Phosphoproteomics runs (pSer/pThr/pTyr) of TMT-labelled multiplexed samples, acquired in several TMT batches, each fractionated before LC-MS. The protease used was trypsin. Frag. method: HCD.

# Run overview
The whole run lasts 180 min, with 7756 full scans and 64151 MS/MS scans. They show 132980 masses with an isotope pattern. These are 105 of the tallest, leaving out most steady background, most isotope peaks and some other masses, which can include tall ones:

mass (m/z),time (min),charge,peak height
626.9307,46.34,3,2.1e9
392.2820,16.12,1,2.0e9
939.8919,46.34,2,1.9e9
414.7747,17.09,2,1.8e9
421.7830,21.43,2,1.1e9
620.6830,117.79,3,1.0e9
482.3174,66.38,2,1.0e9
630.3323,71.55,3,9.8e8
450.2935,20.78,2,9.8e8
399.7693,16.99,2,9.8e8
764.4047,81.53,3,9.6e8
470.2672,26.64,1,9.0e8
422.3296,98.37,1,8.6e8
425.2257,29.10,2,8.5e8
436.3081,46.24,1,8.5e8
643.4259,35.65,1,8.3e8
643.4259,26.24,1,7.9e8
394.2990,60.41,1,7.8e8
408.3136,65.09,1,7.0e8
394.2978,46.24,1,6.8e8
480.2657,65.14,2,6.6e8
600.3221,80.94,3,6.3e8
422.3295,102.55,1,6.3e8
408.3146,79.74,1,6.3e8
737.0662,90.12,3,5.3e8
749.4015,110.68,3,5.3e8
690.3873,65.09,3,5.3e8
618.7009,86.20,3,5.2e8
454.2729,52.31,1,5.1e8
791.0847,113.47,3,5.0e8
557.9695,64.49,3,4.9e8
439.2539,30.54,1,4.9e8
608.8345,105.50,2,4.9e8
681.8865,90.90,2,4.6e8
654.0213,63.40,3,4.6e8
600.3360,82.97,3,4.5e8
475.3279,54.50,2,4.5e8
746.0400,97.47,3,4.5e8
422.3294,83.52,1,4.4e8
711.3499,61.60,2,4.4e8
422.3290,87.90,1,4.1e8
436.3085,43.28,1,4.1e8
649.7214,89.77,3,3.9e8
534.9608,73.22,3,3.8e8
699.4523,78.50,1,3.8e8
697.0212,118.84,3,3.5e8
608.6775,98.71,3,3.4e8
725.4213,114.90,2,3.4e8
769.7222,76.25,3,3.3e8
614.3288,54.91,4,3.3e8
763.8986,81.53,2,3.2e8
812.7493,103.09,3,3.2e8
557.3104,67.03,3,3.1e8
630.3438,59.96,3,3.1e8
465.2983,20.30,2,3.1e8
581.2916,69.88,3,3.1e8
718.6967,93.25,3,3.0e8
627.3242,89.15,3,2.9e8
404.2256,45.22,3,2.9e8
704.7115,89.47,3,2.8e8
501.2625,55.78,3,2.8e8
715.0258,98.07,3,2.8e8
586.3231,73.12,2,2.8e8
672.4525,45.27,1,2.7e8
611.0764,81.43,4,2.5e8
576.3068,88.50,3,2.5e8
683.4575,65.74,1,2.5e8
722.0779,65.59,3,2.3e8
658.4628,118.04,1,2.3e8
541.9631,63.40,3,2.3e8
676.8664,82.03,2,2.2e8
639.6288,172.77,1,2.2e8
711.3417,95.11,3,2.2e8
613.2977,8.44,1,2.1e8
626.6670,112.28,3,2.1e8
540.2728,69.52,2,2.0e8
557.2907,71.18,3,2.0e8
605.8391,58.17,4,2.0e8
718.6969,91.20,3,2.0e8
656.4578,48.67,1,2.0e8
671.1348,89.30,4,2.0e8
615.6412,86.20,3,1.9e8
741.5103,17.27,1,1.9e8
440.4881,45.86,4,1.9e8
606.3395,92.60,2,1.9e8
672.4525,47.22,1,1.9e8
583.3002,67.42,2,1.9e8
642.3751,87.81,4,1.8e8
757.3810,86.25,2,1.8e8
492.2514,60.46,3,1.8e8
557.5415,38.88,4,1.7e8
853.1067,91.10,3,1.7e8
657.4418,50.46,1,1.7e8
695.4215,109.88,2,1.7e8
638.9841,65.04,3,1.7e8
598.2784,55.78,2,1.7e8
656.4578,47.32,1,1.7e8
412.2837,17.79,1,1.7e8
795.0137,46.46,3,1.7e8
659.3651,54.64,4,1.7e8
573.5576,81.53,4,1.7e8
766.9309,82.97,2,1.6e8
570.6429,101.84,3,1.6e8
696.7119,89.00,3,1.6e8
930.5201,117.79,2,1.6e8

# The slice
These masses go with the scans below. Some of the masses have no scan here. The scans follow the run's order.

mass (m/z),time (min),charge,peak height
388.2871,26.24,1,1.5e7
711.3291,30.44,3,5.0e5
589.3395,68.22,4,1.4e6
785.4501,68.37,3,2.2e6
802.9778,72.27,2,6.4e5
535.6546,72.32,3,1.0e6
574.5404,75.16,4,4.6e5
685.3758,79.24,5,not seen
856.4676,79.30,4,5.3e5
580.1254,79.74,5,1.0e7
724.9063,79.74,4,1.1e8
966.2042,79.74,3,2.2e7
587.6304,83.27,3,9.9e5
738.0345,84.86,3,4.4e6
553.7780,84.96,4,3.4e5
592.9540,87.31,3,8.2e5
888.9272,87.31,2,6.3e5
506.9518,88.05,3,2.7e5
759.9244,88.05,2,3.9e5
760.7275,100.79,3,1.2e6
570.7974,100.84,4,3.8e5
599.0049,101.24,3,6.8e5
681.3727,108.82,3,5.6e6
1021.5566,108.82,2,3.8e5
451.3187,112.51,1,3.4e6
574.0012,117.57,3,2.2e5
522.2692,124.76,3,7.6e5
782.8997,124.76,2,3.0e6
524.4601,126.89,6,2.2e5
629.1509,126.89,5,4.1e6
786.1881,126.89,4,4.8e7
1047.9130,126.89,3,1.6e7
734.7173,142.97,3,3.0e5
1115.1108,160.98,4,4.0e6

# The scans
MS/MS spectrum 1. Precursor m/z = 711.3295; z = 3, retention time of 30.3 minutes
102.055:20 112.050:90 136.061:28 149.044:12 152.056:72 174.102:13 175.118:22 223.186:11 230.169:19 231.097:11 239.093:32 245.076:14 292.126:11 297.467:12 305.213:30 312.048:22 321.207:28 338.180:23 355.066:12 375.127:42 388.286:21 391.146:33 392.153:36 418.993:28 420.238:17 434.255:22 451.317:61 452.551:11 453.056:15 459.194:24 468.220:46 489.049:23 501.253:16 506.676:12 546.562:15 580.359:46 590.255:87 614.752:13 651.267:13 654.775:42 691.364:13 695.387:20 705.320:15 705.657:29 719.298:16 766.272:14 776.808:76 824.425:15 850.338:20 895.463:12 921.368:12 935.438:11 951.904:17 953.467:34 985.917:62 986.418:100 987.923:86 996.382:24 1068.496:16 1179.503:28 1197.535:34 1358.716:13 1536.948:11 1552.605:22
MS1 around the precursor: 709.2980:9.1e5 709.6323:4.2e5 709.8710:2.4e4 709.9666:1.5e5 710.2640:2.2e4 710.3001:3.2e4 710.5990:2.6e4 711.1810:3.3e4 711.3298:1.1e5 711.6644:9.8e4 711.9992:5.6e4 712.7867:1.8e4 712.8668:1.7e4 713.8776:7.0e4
Leading candidate: (+304.21)-DRDEDEDEEDEK(+304.21)
How sure: 99%
Runners-up: none
Assigned peaks:
451.317 → y1+ +K(+304.21)
580.359 → y2+ +E
695.387 → y3+ +D
824.425 → y4+ +E
953.467 → y5+ +E
1068.496 → y6+ +D
1197.535 → y7+ +E
420.238 → b1+ +(+304.21)-D
691.364 → b3+ +RD
935.438 → b5+ +ED
468.220 → b5++
1179.503 → b7+ +ED
590.255 → b7++
654.775 → b8++ +E
719.298 → b9++ +E
1552.605 → b10+ +D
776.808 → b10++
705.320 → p-H2O+++
705.657 → p-NH3+++
102.055 → immonium E
305.213 → cleaved tag

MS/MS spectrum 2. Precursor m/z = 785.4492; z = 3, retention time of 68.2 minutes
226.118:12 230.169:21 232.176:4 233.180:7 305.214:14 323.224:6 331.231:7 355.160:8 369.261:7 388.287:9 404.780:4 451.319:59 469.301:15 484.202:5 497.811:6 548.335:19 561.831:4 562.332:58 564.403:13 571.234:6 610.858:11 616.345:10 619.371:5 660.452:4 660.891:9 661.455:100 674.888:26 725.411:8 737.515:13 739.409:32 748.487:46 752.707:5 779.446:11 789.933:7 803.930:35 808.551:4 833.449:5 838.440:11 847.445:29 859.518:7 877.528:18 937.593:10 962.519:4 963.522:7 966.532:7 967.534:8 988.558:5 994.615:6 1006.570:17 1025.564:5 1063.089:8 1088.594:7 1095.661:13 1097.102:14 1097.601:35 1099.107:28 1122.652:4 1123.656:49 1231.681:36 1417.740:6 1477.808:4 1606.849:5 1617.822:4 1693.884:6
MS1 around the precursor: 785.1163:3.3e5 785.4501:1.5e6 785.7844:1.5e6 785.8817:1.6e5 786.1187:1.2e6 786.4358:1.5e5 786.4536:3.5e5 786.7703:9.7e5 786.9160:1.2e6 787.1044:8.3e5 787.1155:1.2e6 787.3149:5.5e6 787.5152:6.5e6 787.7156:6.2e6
Leading candidate: (+304.21)-K(+304.21)AEGEPQEESPLK(+304.21)
How sure: 99%
Runners-up: none
Assigned peaks:
451.319 → y1+ +K(+304.21)
564.403 → y2+ +L
661.455 → y3+ +P
331.231 → y3++
748.487 → y4+ +S
877.528 → y5+ +E
1006.570 → y6+ +E
1231.681 → y8+ +PQ
616.345 → y8++
1417.740 → y10+ +GE
1617.822 → y12+ +AE
737.515 → b1+ +(+304.21)-K(+304.21)
369.261 → b1++
808.551 → b2+ +A
404.780 → b2++
937.593 → b3+ +E
469.301 → b3++
994.615 → b4+ +G
497.811 → b4++
1123.656 → b5+ +E
562.332 → b5++
610.858 → b6++ +P
674.888 → b7++ +Q
1477.808 → b8+ +E
739.409 → b8++
1606.849 → b9+ +E
803.930 → b9++
1693.884 → b10+ +S
847.445 → b10++
859.518 → y5-H2O+
988.558 → y6-H2O+
838.440 → b10-H2O++
1095.661 → a5+
779.446 → p-H2O+++
226.118 → int(PQ)
355.160 → int(EPQ)
484.202 → int(EPQE)
571.234 → int(PQEES)
305.214 → cleaved tag

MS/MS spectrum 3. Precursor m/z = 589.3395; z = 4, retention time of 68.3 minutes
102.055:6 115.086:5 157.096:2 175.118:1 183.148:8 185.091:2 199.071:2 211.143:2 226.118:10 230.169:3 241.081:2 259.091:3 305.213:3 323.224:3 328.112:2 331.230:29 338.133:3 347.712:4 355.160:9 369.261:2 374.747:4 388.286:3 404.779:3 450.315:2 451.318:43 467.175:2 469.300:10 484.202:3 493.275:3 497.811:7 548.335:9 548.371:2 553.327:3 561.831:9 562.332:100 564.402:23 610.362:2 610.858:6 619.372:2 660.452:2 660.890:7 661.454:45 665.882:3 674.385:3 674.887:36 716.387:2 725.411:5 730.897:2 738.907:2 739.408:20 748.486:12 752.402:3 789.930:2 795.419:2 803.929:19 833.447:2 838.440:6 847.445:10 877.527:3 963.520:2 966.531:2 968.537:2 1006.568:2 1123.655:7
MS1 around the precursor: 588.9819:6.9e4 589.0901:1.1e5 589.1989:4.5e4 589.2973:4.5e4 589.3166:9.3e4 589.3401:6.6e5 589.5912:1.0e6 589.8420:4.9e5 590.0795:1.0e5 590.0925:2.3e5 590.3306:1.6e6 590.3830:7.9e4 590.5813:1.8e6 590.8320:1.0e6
Same neutral mass as scan 2, in a different charge state and at about the same time. The peaks in common include scan 2's b10++, y1+, y2+, y3+, y3++, y4+, y5+ and y6+.
Leading candidate: (+304.21)-K(+304.21)AEGEPQEESPLK(+304.21)
How sure: 99%
Runners-up: none
Assigned peaks:
451.318 → y1+ +K(+304.21)
564.402 → y2+ +L
661.454 → y3+ +P
331.230 → y3++
748.486 → y4+ +S
374.747 → y4++
877.527 → y5+ +E
1006.568 → y6+ +E
369.261 → b1++ +(+304.21)-K(+304.21)
404.779 → b2++ +A
469.300 → b3++ +E
497.811 → b4++ +G
1123.655 → b5+ +E
562.332 → b5++
610.858 → b6++ +P
674.887 → b7++ +Q
739.408 → b8++ +E
803.929 → b9++ +E
847.445 → b10++ +S
553.327 → b5-H2O++
665.882 → b7-H2O++
730.897 → b8-NH3++
795.419 → b9-NH3++
838.440 → b10-H2O++
157.096 → int(SP-CO)
183.148 → int(PL-CO)
185.091 → int(SP)
211.143 → int(PL)
226.118 → int(PQ)
241.081 → int(EE-H2O)
259.091 → int(EE)
355.160 → int(EPQ)
484.202 → int(EPQE)
102.055 → immonium E
305.213 → cleaved tag

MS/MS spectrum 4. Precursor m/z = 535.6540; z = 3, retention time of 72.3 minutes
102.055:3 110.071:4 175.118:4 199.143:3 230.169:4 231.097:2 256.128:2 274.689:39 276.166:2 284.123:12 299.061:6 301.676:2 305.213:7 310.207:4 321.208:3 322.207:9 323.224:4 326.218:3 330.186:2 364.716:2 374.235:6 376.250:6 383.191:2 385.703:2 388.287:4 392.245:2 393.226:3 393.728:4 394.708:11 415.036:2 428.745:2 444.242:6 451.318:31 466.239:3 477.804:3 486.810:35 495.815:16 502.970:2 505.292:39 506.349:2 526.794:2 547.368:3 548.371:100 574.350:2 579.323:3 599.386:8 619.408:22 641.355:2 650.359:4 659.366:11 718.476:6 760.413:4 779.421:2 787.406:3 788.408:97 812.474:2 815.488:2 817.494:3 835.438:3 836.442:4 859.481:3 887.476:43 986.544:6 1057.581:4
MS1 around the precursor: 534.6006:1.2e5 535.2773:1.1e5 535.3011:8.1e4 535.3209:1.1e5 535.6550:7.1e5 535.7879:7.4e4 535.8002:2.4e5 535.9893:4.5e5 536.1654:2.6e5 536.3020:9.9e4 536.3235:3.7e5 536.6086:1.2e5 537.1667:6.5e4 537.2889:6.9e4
Leading candidate: (+304.21)-AEPGEVVAPK(+304.21)
How sure: 99%
Runners-up: none
Assigned peaks:
451.318 → y1+ +K(+304.21)
548.371 → y2+ +P
274.689 → y2++
619.408 → y3+ +A
310.207 → y3++
718.476 → y4+ +V
376.250 → b1+ +(+304.21)-A
505.292 → b2+ +E
659.366 → b4+ +PG
788.408 → b5+ +E
887.476 → b6+ +V
986.544 → b7+ +V
1057.581 → b8+ +A
641.355 → b4-H2O+
574.350 → a3+
760.413 → a5+
859.481 → a6+
199.143 → int(VV)
284.123 → int(EPG)
383.191 → int(PGEV)
102.055 → immonium E
305.213 → cleaved tag

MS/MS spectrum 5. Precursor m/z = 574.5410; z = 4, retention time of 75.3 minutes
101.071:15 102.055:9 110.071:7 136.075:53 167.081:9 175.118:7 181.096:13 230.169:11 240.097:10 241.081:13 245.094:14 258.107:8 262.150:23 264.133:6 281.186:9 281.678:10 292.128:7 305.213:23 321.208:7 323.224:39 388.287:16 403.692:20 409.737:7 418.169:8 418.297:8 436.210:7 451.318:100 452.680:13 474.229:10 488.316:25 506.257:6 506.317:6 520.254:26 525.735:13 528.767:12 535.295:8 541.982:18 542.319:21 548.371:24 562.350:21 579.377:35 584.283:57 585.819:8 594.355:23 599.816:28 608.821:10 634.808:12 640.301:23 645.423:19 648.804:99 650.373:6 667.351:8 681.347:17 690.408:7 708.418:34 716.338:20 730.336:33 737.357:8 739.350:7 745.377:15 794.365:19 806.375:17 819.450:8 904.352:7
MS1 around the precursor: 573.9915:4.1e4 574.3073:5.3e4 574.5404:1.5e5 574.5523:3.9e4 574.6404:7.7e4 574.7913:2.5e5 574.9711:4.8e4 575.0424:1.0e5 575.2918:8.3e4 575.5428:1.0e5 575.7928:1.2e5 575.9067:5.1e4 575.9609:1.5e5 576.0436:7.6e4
Leading candidate: (+304.21)-RS(+79.97)WGPAQEYQEQK(+304.21)
How sure: 80%
Runners-up: none
Assigned peaks:
451.318 → y1+ +K(+304.21)
579.377 → y2+ +Q
708.418 → y3+ +E
436.210 → b4++
520.254 → b6++ +PA
584.283 → b7++ +Q
648.804 → b8++ +E
730.336 → b9++ +Y
794.365 → b10++ +Q
562.350 → y2-NH3+
281.678 → y2-NH3++
690.408 → y3-H2O+
819.450 → y4-NH3+
409.737 → y4-H2O++
535.295 → b7-H3PO4++
599.816 → b8-H3PO4++
681.347 → b9-H3PO4++
745.377 → b10-H3PO4++
240.097 → int(QE-H2O)
258.107 → int(QE)
264.133 → int(YQ-CO)
292.128 → int(YQ)
101.071 → immonium Q
102.055 → immonium E
136.075 → immonium Y
305.213 → cleaved tag

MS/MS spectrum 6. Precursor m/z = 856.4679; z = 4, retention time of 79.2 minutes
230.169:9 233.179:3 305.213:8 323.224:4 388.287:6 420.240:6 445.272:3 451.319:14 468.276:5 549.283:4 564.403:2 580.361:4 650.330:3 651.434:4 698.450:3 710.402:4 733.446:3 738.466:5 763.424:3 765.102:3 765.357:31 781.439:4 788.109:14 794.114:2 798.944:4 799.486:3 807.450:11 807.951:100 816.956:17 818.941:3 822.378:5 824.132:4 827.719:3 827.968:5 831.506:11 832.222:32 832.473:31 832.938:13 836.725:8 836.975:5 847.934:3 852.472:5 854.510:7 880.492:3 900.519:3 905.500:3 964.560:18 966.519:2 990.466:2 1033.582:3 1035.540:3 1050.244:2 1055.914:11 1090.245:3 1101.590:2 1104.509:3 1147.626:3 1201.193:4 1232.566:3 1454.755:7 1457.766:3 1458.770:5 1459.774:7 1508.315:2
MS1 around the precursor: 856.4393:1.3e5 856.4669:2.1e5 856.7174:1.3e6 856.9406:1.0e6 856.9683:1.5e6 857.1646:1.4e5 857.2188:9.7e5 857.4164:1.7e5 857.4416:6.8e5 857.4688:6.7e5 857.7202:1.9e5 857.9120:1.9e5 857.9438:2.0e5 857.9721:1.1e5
Leading candidate: (+304.21)-DETNGPANQK(+304.21)PVK(+304.21)S(+79.97)PESSIK(+304.21)
How sure: 90%
Runners-up: none
Assigned peaks:
451.319 → y1+ +K(+304.21)
564.403 → y2+ +I
651.434 → y3+ +S
738.466 → y4+ +S
964.560 → y6+ +PE
880.492 → y10++
420.240 → b1+ +(+304.21)-D
549.283 → b2+ +E
650.330 → b3+ +T
1033.582 → y7-H3PO4+
733.446 → y8-H3PO4++
831.506 → y10-H3PO4++
305.213 → cleaved tag

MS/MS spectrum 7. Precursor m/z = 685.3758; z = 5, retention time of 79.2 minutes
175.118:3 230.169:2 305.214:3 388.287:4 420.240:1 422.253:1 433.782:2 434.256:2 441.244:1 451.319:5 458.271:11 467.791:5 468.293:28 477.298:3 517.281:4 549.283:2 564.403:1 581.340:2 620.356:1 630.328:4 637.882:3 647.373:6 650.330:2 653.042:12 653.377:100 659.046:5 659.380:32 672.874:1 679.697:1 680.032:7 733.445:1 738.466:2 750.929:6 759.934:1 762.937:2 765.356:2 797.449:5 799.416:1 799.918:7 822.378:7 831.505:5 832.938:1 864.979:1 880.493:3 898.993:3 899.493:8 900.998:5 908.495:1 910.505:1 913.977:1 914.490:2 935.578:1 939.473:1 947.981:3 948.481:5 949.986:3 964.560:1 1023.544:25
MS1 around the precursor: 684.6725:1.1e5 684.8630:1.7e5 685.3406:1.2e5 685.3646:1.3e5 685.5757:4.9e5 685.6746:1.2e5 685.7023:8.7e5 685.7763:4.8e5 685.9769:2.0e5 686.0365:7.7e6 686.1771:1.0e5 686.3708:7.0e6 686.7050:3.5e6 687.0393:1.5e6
Same neutral mass as scan 6, at another charge and at about the same time. Shared peaks include that scan's b1+, b2+, b3+, y1+, y2+, y4+, y6+ and y10++.
Leading candidate: (+304.21)-DETNGPANQK(+304.21)PVK(+304.21)S(+79.97)PESSIK(+304.21)
How sure: 90%
Runners-up: none
Assigned peaks:
451.319 → y1+ +K(+304.21)
564.403 → y2+ +I
738.466 → y4+ +SS
434.256 → y5++ +E
964.560 → y6+ +P
880.493 → y10++
420.240 → b1+ +(+304.21)-D
549.283 → b2+ +E
650.330 → b3+ +T
733.445 → y8-H3PO4++
831.505 → y10-H3PO4++
305.214 → cleaved tag

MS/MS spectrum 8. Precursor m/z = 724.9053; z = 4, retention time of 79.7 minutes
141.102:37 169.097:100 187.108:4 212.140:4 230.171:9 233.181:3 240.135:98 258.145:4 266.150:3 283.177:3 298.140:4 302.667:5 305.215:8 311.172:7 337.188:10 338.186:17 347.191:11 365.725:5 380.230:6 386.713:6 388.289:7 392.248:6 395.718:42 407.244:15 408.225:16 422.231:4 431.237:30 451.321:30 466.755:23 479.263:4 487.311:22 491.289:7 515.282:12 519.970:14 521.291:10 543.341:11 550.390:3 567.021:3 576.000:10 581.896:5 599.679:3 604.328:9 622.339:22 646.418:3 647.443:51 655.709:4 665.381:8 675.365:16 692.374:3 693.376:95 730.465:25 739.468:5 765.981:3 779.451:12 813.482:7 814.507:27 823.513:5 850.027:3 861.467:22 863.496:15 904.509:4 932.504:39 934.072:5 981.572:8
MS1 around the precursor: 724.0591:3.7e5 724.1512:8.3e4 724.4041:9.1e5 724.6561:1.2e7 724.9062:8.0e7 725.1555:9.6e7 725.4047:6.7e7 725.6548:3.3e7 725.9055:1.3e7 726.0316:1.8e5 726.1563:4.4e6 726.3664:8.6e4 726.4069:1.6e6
Leading candidate: (+304.21)-SETAPAAPAAPAPAEK(+304.21)T(+79.97)PVK(+304.21)
How sure: 99%
Runners-up: none
Assigned peaks:
451.321 → y1+ +K(+304.21)
550.390 → y2+ +V
647.443 → y3+ +P
779.451 → y8++
519.970 → y8+++
863.496 → y10++ +PA
576.000 → y10+++
599.679 → y11+++ +A
655.709 → y13+++ +PA
392.248 → b1+ +(+304.21)-S
521.291 → b2+ +E
622.339 → b3+ +T
693.376 → b4+ +A
861.467 → b6+ +PA
932.504 → b7+ +A
581.896 → y5-H3PO4++
646.418 → y6-H3PO4++
765.981 → y9-H3PO4++
814.507 → y10-H3PO4++
850.027 → y11-H3PO4++
934.072 → y13-H3PO4++
604.328 → b3-H2O+
675.365 → b4-H2O+
665.381 → a4+
904.509 → a7+
141.102 → int(AP-CO)
169.097 → int(AP)
240.135 → int(APA)
266.150 → int(PAP)
298.140 → int(PAE)
311.172 → int(APAA)
337.188 → int(PAAP)
408.225 → int(PAAPA)
479.263 → int(PAAPAA)
305.215 → cleaved tag

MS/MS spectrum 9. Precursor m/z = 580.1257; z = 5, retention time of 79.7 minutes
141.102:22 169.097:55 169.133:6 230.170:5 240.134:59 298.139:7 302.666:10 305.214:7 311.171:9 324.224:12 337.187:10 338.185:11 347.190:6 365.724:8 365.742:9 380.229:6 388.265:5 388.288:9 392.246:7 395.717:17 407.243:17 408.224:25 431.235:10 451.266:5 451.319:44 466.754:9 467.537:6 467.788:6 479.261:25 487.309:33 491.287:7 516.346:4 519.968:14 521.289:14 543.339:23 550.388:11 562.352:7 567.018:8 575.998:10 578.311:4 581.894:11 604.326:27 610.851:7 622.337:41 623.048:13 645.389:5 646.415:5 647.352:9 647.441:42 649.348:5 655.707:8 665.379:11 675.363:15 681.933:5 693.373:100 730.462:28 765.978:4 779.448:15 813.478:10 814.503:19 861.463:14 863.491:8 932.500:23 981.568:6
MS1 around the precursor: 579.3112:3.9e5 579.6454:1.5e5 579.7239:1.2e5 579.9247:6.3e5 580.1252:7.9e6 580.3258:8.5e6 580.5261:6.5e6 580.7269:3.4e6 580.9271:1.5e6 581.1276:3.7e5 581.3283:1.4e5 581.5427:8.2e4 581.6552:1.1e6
The same neutral mass as scan 8, at another charge and at about the same time. The peaks in common include scan 8's y1+, y2+, y3+, y8++, y8+++, y10++, y10+++ and y13+++.
Leading candidate: (+304.21)-SETAPAAPAAPAPAEK(+304.21)T(+79.97)PVK(+304.21)
How sure: 99%
Runners-up: none
Assigned peaks:
451.319 → y1+ +K(+304.21)
550.388 → y2+ +V
647.441 → y3+ +P
324.224 → y3++
779.448 → y8++
519.968 → y8+++
863.491 → y10++ +PA
575.998 → y10+++
655.707 → y13+++ +PAA
392.246 → b1+ +(+304.21)-S
521.289 → b2+ +E
622.337 → b3+ +T
693.373 → b4+ +A
861.463 → b6+ +PA
932.500 → b7+ +A
365.742 → y4-H3PO4++
581.894 → y5-H3PO4++
646.415 → y6-H3PO4++
681.933 → y7-H3PO4++
730.462 → y8-H3PO4++
765.978 → y9-H3PO4++
814.503 → y10-H3PO4++
604.326 → b3-H2O+
675.363 → b4-H2O+
665.379 → a4+
141.102 → int(AP-CO)
169.097 → int(AP)
240.134 → int(APA)
298.139 → int(PAE)
311.171 → int(APAA)
337.187 → int(PAAP)
408.224 → int(PAAPA)
479.261 → int(PAAPAA)
562.352 → int(EK(+304.21))
305.214 → cleaved tag

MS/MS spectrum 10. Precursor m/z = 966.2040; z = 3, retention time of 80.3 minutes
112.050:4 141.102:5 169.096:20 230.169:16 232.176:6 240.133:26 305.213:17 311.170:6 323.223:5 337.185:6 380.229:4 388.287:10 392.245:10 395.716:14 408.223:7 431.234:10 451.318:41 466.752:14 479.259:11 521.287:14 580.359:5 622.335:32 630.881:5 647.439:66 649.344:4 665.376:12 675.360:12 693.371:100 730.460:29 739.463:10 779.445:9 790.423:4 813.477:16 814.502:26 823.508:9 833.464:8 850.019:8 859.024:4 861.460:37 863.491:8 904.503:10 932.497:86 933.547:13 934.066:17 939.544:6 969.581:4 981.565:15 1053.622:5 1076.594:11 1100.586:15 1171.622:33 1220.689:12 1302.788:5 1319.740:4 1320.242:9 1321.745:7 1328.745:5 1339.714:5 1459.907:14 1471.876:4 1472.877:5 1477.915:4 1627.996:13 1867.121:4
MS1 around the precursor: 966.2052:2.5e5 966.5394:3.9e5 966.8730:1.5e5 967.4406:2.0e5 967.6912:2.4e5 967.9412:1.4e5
Same neutral mass as scan 8, in a different charge state. Shared peaks include scan 8's b3+, b4+, b6+, b7+, y1+, y3+, y8++ and y10++.
Leading candidate: (+304.21)-SETAPAAPAAPAPAEK(+304.21)T(+79.97)PVK(+304.21)
How sure: 98%
Runners-up: none
Assigned peaks:
451.318 → y1+ +K(+304.21)
647.439 → y3+ +PV
630.881 → y5++ +K(+304.21)T(+79.97)
779.445 → y8++ +PAE
863.491 → y10++ +PA
392.245 → b1+ +(+304.21)-S
521.287 → b2+ +E
622.335 → b3+ +T
693.371 → b4+ +A
790.423 → b5+ +P
861.460 → b6+ +A
932.497 → b7+ +A
1100.586 → b9+ +PA
1171.622 → b10+ +A
1339.714 → b12+ +PA
1459.907 → y8-H3PO4+
730.460 → y8-H3PO4++
1627.996 → y10-H3PO4+
814.502 → y10-H3PO4++
850.019 → y11-H3PO4++
1867.121 → y13-H3PO4+
934.066 → y13-H3PO4++
969.581 → y14-H3PO4++
1053.622 → y16-H3PO4++
675.360 → b4-H2O+
1076.594 → b17-H3PO4++
665.376 → a4+
833.464 → a6+
904.503 → a7+
933.547 → p-H3PO4+++
141.102 → int(AP-CO)
169.096 → int(AP)
240.133 → int(APA)
311.170 → int(APAA)
337.185 → int(PAAP)
408.223 → int(PAAPA)
479.259 → int(PAAPAA)
305.213 → cleaved tag

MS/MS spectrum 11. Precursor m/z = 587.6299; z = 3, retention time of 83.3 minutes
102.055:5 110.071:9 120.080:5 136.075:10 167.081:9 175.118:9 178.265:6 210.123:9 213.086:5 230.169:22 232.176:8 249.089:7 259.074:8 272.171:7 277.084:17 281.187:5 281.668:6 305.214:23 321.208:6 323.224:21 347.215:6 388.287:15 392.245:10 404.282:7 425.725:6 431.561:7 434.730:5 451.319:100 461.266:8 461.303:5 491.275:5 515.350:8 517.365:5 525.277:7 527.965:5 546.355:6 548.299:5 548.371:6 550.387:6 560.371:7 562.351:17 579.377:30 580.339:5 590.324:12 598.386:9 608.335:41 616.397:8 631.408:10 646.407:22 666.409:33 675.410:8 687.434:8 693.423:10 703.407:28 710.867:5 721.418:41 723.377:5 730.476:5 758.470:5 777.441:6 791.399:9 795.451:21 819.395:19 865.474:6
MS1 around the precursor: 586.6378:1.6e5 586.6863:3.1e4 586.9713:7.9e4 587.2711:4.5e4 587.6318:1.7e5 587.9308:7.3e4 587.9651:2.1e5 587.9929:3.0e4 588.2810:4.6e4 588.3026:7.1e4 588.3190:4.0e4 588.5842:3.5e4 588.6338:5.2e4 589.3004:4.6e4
Leading candidate: (+304.21)-SS(+79.97)FIM(+15.99)ESQK(+304.21)
How sure: 95%
Runners-up: none
Assigned peaks:
451.319 → y1+ +K(+304.21)
579.377 → y2+ +Q
666.409 → y3+ +S
795.451 → y4+ +E
392.245 → b1+ +(+304.21)-S
819.395 → b4+ +S(+79.97)FI
562.351 → y2-NH3+
777.441 → y4-H2O+
461.266 → b2-H3PO4+
608.335 → b3-H3PO4+
721.418 → b4-H3PO4+
791.399 → a4+
249.089 → int(M(+15.99)E-CO)
259.074 → int(M(+15.99)E-H2O)
277.084 → int(M(+15.99)E)
102.055 → immonium E
120.080 → immonium F
305.214 → cleaved tag

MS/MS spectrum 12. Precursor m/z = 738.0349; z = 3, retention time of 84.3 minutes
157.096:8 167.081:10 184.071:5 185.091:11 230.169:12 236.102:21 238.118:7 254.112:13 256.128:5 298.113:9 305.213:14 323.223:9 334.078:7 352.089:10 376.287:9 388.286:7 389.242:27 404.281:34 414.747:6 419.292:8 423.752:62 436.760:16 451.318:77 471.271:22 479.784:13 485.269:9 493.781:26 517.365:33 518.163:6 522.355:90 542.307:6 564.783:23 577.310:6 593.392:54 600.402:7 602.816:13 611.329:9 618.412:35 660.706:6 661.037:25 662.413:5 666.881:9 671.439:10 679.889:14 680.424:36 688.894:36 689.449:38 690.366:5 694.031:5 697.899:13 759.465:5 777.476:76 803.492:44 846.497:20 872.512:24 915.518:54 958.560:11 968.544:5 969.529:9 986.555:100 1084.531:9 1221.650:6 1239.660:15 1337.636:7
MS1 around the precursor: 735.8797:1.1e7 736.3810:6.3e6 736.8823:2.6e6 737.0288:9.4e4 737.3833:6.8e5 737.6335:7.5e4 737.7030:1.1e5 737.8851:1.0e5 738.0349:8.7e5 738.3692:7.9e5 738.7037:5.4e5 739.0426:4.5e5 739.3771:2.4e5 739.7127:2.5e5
Leading candidate: (+304.21)-VLTANS(+79.97)NPSS(+79.97)PSAAK(+304.21)
How sure: 95%
Runners-up: none
Assigned peaks:
451.318 → y1+ +K(+304.21)
522.355 → y2+ +A
593.392 → y3+ +A
680.424 → y4+ +S
777.476 → y5+ +P
389.242 → y5++
564.783 → y8++ +PSS(+79.97)
404.281 → b1+ +(+304.21)-V
517.365 → b2+ +L
618.412 → b3+ +T
689.449 → b4+ +A
803.492 → b5+ +N
1084.531 → b7+ +S(+79.97)N
662.413 → y4-H2O+
759.465 → y5-H2O+
846.497 → y6-H3PO4+
423.752 → y6-H3PO4++
600.402 → b3-H2O+
671.439 → b4-H2O+
872.512 → b6-H3PO4+
986.555 → b7-H3PO4+
1337.636 → b10-H3PO4+
376.287 → a1+
157.096 → int(PS-CO)
167.081 → int(PS-H2O)
185.091 → int(PS)
238.118 → int(PSA-H2O)
256.128 → int(PSA)
334.078 → int(PSS(+79.97)-H2O)
352.089 → int(PSS(+79.97))
305.213 → cleaved tag

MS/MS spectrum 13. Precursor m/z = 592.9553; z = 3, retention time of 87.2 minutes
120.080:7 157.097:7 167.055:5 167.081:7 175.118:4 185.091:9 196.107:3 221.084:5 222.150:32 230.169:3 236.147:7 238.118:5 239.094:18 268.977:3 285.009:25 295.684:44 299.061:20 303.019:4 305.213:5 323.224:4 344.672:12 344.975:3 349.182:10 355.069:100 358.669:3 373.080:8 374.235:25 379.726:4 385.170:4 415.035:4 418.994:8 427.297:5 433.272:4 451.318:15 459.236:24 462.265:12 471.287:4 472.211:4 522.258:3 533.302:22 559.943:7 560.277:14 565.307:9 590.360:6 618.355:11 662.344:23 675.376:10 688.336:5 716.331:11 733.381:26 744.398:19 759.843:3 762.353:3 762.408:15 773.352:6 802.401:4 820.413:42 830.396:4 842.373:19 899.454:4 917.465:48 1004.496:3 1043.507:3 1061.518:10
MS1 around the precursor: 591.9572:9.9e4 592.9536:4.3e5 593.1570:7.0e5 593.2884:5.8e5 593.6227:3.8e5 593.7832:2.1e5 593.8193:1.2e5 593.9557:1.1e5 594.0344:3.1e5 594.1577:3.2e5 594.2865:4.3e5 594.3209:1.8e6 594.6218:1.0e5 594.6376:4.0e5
Leading candidate: (+304.21)-S(+79.97)PFGSPSAEALSSR
How sure: 99%
Runners-up: none
Assigned peaks:
175.118 → y1+ +R
349.182 → y3+ +SS
462.265 → y4+ +L
533.302 → y5+ +A
662.344 → y6+ +E
733.381 → y7+ +A
820.413 → y8+ +S
917.465 → y9+ +P
459.236 → y9++
1004.496 → y10+ +S
1061.518 → y11+ +G
472.211 → b1+ +(+304.21)-S(+79.97)
716.331 → b3+ +PF
773.352 → b4+ +G
802.401 → y8-H2O+
899.454 → y9-H2O+
1043.507 → y11-H2O+
522.258 → y11-H2O++
471.287 → b2-H3PO4+
618.355 → b3-H3PO4+
675.376 → b4-H3PO4+
762.408 → b5-H3PO4+
842.373 → b5-H2O+
688.336 → a3+
157.097 → int(SP-CO)
167.081 → int(SP-H2O)
185.091 → int(SP)
385.170 → int(PSAE)
120.080 → immonium F
305.213 → cleaved tag

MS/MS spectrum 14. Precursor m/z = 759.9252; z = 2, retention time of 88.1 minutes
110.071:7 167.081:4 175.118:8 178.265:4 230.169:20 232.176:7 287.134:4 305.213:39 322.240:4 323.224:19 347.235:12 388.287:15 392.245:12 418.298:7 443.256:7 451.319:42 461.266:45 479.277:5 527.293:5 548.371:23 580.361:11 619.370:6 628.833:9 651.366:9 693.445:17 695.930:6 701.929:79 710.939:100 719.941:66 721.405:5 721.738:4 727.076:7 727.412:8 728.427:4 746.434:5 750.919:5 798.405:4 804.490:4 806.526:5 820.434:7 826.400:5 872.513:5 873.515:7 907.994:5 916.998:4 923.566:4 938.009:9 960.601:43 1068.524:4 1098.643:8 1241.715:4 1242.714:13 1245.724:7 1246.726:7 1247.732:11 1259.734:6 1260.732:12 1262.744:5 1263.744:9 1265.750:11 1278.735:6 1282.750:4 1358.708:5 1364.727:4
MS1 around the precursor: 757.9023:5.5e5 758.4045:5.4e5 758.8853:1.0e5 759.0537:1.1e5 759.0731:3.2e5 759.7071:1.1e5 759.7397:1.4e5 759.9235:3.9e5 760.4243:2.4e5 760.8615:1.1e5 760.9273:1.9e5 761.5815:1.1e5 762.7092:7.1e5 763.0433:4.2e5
Leading candidate: (+304.21)-SS(+79.97)PGILEK(+304.21)
How sure: 98%
Runners-up: none
Assigned peaks:
451.319 → y1+ +K(+304.21)
580.361 → y2+ +E
693.445 → y3+ +L
806.526 → y4+ +I
960.601 → y6+ +PG
392.245 → b1+ +(+304.21)-S
826.400 → b5+
1068.524 → b7+ +LE
461.266 → b2-H3PO4+
728.427 → b5-H3PO4+
798.405 → a5+
710.939 → p-H3PO4++
750.919 → p-H2O++
305.213 → cleaved tag

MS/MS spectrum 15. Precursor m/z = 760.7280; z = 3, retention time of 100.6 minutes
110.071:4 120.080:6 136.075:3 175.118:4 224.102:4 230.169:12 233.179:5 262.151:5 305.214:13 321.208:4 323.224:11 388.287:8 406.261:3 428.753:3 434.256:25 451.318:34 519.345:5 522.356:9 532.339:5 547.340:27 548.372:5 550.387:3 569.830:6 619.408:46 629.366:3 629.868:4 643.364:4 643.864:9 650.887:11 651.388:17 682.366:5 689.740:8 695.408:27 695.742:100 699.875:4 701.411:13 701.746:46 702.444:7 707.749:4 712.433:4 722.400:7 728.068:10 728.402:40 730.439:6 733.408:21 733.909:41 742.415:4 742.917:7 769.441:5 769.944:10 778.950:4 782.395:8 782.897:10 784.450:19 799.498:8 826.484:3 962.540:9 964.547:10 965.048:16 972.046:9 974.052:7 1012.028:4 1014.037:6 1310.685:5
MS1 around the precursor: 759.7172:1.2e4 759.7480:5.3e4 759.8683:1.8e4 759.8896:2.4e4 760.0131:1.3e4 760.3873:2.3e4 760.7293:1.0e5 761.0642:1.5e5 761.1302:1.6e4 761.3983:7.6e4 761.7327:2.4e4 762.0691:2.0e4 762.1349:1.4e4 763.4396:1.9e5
Leading candidate: (+304.21)-EIPAS(+79.97)PTRFPT(+79.97)PAK(+304.21)
How sure: 95%
Runners-up: none
Assigned peaks:
451.318 → y1+ +K(+304.21)
522.356 → y2+ +A
619.408 → y3+ +P
699.875 → y9++
434.256 → b1+ +(+304.21)-E
547.340 → b2+ +I
702.444 → y4-H3PO4+
799.498 → y5-H3PO4+
650.887 → y9-H3PO4++
784.450 → b5-H3PO4+
569.830 → b8-H3PO4++
643.364 → b9-H3PO4++
782.395 → b11-H3PO4++
406.261 → a1+
519.345 → a2+
728.068 → p-H3PO4+++
120.080 → immonium F
305.214 → cleaved tag
651.388 → y9-H3PO4++ isotope
782.897 → b11-H3PO4++ isotope

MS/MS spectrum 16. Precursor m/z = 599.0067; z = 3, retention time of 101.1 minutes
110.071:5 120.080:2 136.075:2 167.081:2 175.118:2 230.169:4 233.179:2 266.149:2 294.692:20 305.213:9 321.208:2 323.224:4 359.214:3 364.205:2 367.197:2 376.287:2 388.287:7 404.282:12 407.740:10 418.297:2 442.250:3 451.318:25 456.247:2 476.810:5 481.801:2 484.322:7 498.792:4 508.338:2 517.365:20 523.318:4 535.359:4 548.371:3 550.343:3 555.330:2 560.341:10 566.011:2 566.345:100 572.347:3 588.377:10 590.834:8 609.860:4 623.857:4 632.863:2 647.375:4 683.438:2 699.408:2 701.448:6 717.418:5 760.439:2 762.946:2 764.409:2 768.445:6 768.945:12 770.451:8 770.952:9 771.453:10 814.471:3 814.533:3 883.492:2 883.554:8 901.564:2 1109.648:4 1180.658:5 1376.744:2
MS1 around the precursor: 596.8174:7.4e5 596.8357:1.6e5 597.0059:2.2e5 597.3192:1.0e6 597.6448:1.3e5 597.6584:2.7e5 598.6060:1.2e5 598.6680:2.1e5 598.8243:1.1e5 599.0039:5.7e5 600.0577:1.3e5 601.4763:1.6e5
Leading candidate: (+304.21)-VLPSLS(+79.97)PEHK(+304.21)
How sure: 99%
Runners-up: none
Assigned peaks:
451.318 → y1+ +K(+304.21)
588.377 → y2+ +H
294.692 → y2++
717.418 → y3+ +E
359.214 → y3++
814.471 → y4+ +P
407.740 → y4++
404.282 → b1+ +(+304.21)-V
517.365 → b2+ +L
701.448 → b4+ +PS
814.533 → b5+ +L
699.408 → y3-H2O+
883.492 → y5-H3PO4+
442.250 → y5-H3PO4++
498.792 → y6-H3PO4++
1180.658 → y8-H3PO4+
590.834 → y8-H3PO4++
647.375 → y9-H3PO4++
683.438 → b4-H2O+
883.554 → b6-H3PO4+
1109.648 → b8-H3PO4+
623.857 → b9-H3PO4++
376.287 → a1+
566.345 → p-H3PO4+++
110.071 → immonium H
305.213 → cleaved tag

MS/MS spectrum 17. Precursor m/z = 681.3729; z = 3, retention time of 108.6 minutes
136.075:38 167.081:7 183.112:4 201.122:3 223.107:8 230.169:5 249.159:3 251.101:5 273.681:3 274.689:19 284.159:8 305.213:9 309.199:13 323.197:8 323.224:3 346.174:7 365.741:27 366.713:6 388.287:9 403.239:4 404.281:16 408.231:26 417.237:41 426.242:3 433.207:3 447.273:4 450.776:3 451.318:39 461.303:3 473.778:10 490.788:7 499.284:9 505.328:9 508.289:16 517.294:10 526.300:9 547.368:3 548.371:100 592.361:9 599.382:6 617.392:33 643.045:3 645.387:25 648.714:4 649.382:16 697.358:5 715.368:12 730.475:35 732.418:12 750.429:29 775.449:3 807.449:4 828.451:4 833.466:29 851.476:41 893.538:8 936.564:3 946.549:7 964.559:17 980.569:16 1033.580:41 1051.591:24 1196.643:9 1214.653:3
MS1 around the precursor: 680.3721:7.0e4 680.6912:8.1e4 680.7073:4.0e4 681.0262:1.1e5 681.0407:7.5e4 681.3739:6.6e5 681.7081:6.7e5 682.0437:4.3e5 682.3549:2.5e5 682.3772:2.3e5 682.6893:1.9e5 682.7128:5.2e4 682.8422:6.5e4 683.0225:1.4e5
Leading candidate: (+304.21)-VTSGTTLSYLS(+79.97)PK(+304.21)
How sure: 99%
Runners-up: none
Assigned peaks:
451.318 → y1+ +K(+304.21)
548.371 → y2+ +P
274.689 → y2++
715.368 → y3+ +S(+79.97)
828.451 → y4+ +L
404.281 → b1+ +(+304.21)-V
505.328 → b2+ +T
592.361 → b3+ +S
649.382 → b4+ +G
750.429 → b5+ +T
851.476 → b6+ +T
964.559 → b7+ +L
1051.591 → b8+ +S
1214.653 → b9+ +Y
617.392 → y3-H3PO4+
697.358 → y3-H2O+
309.199 → y3-H3PO4++
730.475 → y4-H3PO4+
365.741 → y4-H3PO4++
893.538 → y5-H3PO4+
447.273 → y5-H3PO4++
980.569 → y6-H3PO4+
490.788 → y6-H3PO4++
732.418 → b5-H2O+
833.466 → b6-H2O+
946.549 → b7-H2O+
1033.580 → b8-H2O+
1196.643 → b9-H2O+
936.564 → a7+
648.714 → p-H3PO4+++
183.112 → int(LS-H2O)
201.122 → int(LS)
223.107 → int(SY-CO)
251.101 → int(SY)
136.075 → immonium Y
305.213 → cleaved tag

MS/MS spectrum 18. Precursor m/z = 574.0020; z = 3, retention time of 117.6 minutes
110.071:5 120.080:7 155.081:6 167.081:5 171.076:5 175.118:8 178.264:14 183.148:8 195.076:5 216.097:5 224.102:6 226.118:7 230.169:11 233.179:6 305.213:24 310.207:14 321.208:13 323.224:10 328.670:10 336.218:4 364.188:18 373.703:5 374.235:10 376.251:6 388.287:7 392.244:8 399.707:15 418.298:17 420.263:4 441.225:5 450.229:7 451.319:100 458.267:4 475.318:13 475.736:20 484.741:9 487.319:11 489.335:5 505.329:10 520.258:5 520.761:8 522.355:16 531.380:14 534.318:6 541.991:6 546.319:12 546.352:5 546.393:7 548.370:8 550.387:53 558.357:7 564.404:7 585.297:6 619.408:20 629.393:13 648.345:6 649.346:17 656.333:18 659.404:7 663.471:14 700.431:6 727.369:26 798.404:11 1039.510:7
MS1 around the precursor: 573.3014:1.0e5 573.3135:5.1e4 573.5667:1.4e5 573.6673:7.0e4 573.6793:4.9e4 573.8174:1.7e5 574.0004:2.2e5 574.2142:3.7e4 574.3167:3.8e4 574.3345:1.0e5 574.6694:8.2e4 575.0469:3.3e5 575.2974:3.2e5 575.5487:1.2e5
Leading candidate: (+304.21)-S(+79.97)IAAATSALVK(+304.21)
How sure: 90%
Runners-up: none
Assigned peaks:
451.319 → y1+ +K(+304.21)
550.387 → y2+ +V
663.471 → y3+ +L
585.297 → b2+ +(+304.21)-S(+79.97)I
656.333 → b3+ +A
727.369 → b4+ +A
798.404 → b5+ +A
487.319 → b2-H3PO4+
558.357 → b3-H3PO4+
629.393 → b4-H3PO4+
700.431 → b5-H3PO4+
1039.510 → b8-H2O+
305.213 → cleaved tag

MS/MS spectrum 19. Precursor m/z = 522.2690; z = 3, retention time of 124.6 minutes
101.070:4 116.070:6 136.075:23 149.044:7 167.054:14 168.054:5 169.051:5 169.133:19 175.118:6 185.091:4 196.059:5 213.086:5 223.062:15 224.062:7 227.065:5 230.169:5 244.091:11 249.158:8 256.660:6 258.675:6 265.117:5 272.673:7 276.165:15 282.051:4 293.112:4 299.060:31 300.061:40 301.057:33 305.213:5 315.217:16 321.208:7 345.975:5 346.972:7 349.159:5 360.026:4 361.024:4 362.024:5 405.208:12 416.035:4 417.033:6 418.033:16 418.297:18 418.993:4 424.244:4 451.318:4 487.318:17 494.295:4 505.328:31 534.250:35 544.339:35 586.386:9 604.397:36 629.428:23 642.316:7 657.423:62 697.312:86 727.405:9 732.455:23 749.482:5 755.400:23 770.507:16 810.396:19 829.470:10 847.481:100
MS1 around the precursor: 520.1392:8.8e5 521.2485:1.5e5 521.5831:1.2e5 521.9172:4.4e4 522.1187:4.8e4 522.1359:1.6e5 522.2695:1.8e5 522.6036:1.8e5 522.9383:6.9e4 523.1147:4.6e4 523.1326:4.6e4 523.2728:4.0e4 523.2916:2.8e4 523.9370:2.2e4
Leading candidate: (+304.21)-IS(+79.97)GLIYEETR
How sure: 90%
Runners-up: none
Assigned peaks:
175.118 → y1+ +R
276.165 → y2+ +T
405.208 → y3+ +E
534.250 → y4+ +E
697.312 → y5+ +Y
349.159 → y5++
810.396 → y6+ +I
418.297 → b1+ +(+304.21)-I
642.316 → b3+ +S(+79.97)G
755.400 → b4+ +L
487.318 → b2-H3PO4+
544.339 → b3-H3PO4+
657.423 → b4-H3PO4+
770.507 → b5-H3PO4+
727.405 → a4+
136.075 → immonium Y
305.213 → cleaved tag

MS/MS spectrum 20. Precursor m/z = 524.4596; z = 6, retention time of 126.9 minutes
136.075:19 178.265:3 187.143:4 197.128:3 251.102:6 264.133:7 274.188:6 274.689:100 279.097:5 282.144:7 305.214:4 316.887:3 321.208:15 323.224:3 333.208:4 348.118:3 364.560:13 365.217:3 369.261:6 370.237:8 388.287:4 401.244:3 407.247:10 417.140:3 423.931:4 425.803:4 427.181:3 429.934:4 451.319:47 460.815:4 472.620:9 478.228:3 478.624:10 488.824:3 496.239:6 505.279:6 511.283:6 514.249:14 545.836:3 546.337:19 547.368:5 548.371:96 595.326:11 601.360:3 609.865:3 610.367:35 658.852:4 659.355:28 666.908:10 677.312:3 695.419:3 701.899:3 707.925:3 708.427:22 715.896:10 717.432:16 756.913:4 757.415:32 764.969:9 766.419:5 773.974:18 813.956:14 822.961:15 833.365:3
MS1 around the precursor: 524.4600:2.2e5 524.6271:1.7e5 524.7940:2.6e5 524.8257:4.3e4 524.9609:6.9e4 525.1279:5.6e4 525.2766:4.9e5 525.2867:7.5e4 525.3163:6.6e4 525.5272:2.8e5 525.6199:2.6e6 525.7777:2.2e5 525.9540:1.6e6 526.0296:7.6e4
Leading candidate: (+304.21)-K(+304.21)LS(+79.97)GDQITLPTTVDYSSVPK(+304.21)
How sure: 95%
Runners-up: none
Assigned peaks:
451.319 → y1+ +K(+304.21)
548.371 → y2+ +P
274.689 → y2++
369.261 → b1++ +(+304.21)-K(+304.21)
425.803 → b2++ +L
595.326 → b5++ +S(+79.97)GD
659.355 → b6++ +Q
715.896 → b7++ +I
766.419 → b8++ +T
822.961 → b9++ +L
488.824 → b4-H3PO4++
546.337 → b5-H3PO4++
610.367 → b6-H3PO4++
666.908 → b7-H3PO4++
717.432 → b8-H3PO4++
757.415 → b8-H2O++
773.974 → b9-H3PO4++
813.956 → b9-H2O++
197.128 → int(VP)
251.102 → int(YS)
279.097 → int(DY)
514.249 → int(PTTVD)
677.312 → int(PTTVDY)
136.075 → immonium Y
305.214 → cleaved tag

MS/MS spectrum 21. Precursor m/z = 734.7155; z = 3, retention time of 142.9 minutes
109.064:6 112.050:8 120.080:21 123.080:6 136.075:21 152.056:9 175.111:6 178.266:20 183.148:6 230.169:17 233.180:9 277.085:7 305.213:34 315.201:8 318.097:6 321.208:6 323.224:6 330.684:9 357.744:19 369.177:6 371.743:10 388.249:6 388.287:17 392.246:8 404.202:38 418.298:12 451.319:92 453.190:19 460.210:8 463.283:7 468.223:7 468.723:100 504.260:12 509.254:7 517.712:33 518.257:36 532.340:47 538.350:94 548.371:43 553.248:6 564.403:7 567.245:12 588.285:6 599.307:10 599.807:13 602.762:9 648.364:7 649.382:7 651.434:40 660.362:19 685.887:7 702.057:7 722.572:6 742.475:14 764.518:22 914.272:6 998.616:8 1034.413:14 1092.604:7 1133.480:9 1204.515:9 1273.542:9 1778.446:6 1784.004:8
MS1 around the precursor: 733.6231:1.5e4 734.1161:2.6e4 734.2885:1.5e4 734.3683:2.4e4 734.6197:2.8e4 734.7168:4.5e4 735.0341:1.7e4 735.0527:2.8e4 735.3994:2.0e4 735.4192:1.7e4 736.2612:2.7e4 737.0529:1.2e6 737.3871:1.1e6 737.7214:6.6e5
Leading candidate: (+304.21)-SAS(+79.97)QM(+15.99)EVASFLLSK(+304.21)
How sure: 95%
Runners-up: none
Assigned peaks:
451.319 → y1+ +K(+304.21)
538.350 → y2+ +S
651.434 → y3+ +L
764.518 → y4+ +L
998.616 → y6+ +SF
649.382 → y9++ +EVA
392.246 → b1+ +(+304.21)-S
463.283 → b2+ +A
1034.413 → b6+
1133.480 → b7+ +V
1204.515 → b8+ +A
660.362 → b4-H3PO4+
1273.542 → b9-H2O+
702.057 → p-H3PO4+++
120.080 → immonium F
305.213 → cleaved tag

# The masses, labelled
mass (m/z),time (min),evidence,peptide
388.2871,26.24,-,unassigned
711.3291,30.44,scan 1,(+304.21)-DRDEDEDEEDEK(+304.21)
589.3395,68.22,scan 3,(+304.21)-K(+304.21)AEGEPQEESPLK(+304.21)
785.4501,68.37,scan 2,(+304.21)-K(+304.21)AEGEPQEESPLK(+304.21)
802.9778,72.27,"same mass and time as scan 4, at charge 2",(+304.21)-AEPGEVVAPK(+304.21)
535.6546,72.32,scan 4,(+304.21)-AEPGEVVAPK(+304.21)
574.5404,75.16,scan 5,(+304.21)-RS(+79.97)WGPAQEYQEQK(+304.21) (uncertain)
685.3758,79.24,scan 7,(+304.21)-DETNGPANQK(+304.21)PVK(+304.21)S(+79.97)PESSIK(+304.21)
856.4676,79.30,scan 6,(+304.21)-DETNGPANQK(+304.21)PVK(+304.21)S(+79.97)PESSIK(+304.21)
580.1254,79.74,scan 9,(+304.21)-SETAPAAPAAPAPAEK(+304.21)T(+79.97)PVK(+304.21)
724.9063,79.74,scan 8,(+304.21)-SETAPAAPAAPAPAEK(+304.21)T(+79.97)PVK(+304.21)
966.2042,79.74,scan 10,(+304.21)-SETAPAAPAAPAPAEK(+304.21)T(+79.97)PVK(+304.21)
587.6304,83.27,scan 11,(+304.21)-SS(+79.97)FIM(+15.99)ESQK(+304.21)
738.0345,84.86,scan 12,(+304.21)-VLTANS(+79.97)NPSS(+79.97)PSAAK(+304.21)
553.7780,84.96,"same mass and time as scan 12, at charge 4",(+304.21)-VLTANS(+79.97)NPSS(+79.97)PSAAK(+304.21)
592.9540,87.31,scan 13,(+304.21)-S(+79.97)PFGSPSAEALSSR
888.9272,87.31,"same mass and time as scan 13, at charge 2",(+304.21)-S(+79.97)PFGSPSAEALSSR
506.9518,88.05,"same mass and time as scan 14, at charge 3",(+304.21)-SS(+79.97)PGILEK(+304.21)
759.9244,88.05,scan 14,(+304.21)-SS(+79.97)PGILEK(+304.21)
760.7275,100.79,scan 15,(+304.21)-EIPAS(+79.97)PTRFPT(+79.97)PAK(+304.21)
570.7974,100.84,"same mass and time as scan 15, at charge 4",(+304.21)-EIPAS(+79.97)PTRFPT(+79.97)PAK(+304.21)
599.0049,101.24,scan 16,(+304.21)-VLPSLS(+79.97)PEHK(+304.21)
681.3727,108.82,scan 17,(+304.21)-VTSGTTLSYLS(+79.97)PK(+304.21)
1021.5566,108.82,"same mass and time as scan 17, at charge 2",(+304.21)-VTSGTTLSYLS(+79.97)PK(+304.21)
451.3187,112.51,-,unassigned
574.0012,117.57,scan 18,(+304.21)-S(+79.97)IAAATSALVK(+304.21)
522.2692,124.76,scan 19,(+304.21)-IS(+79.97)GLIYEETR
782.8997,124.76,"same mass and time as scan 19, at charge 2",(+304.21)-IS(+79.97)GLIYEETR
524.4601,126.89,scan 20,(+304.21)-K(+304.21)LS(+79.97)GDQITLPTTVDYSSVPK(+304.21)
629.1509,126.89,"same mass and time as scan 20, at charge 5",(+304.21)-K(+304.21)LS(+79.97)GDQITLPTTVDYSSVPK(+304.21)
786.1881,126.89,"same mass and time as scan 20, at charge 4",(+304.21)-K(+304.21)LS(+79.97)GDQITLPTTVDYSSVPK(+304.21)
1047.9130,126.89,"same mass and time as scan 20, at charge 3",(+304.21)-K(+304.21)LS(+79.97)GDQITLPTTVDYSSVPK(+304.21)
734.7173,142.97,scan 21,(+304.21)-SAS(+79.97)QM(+15.99)EVASFLLSK(+304.21)
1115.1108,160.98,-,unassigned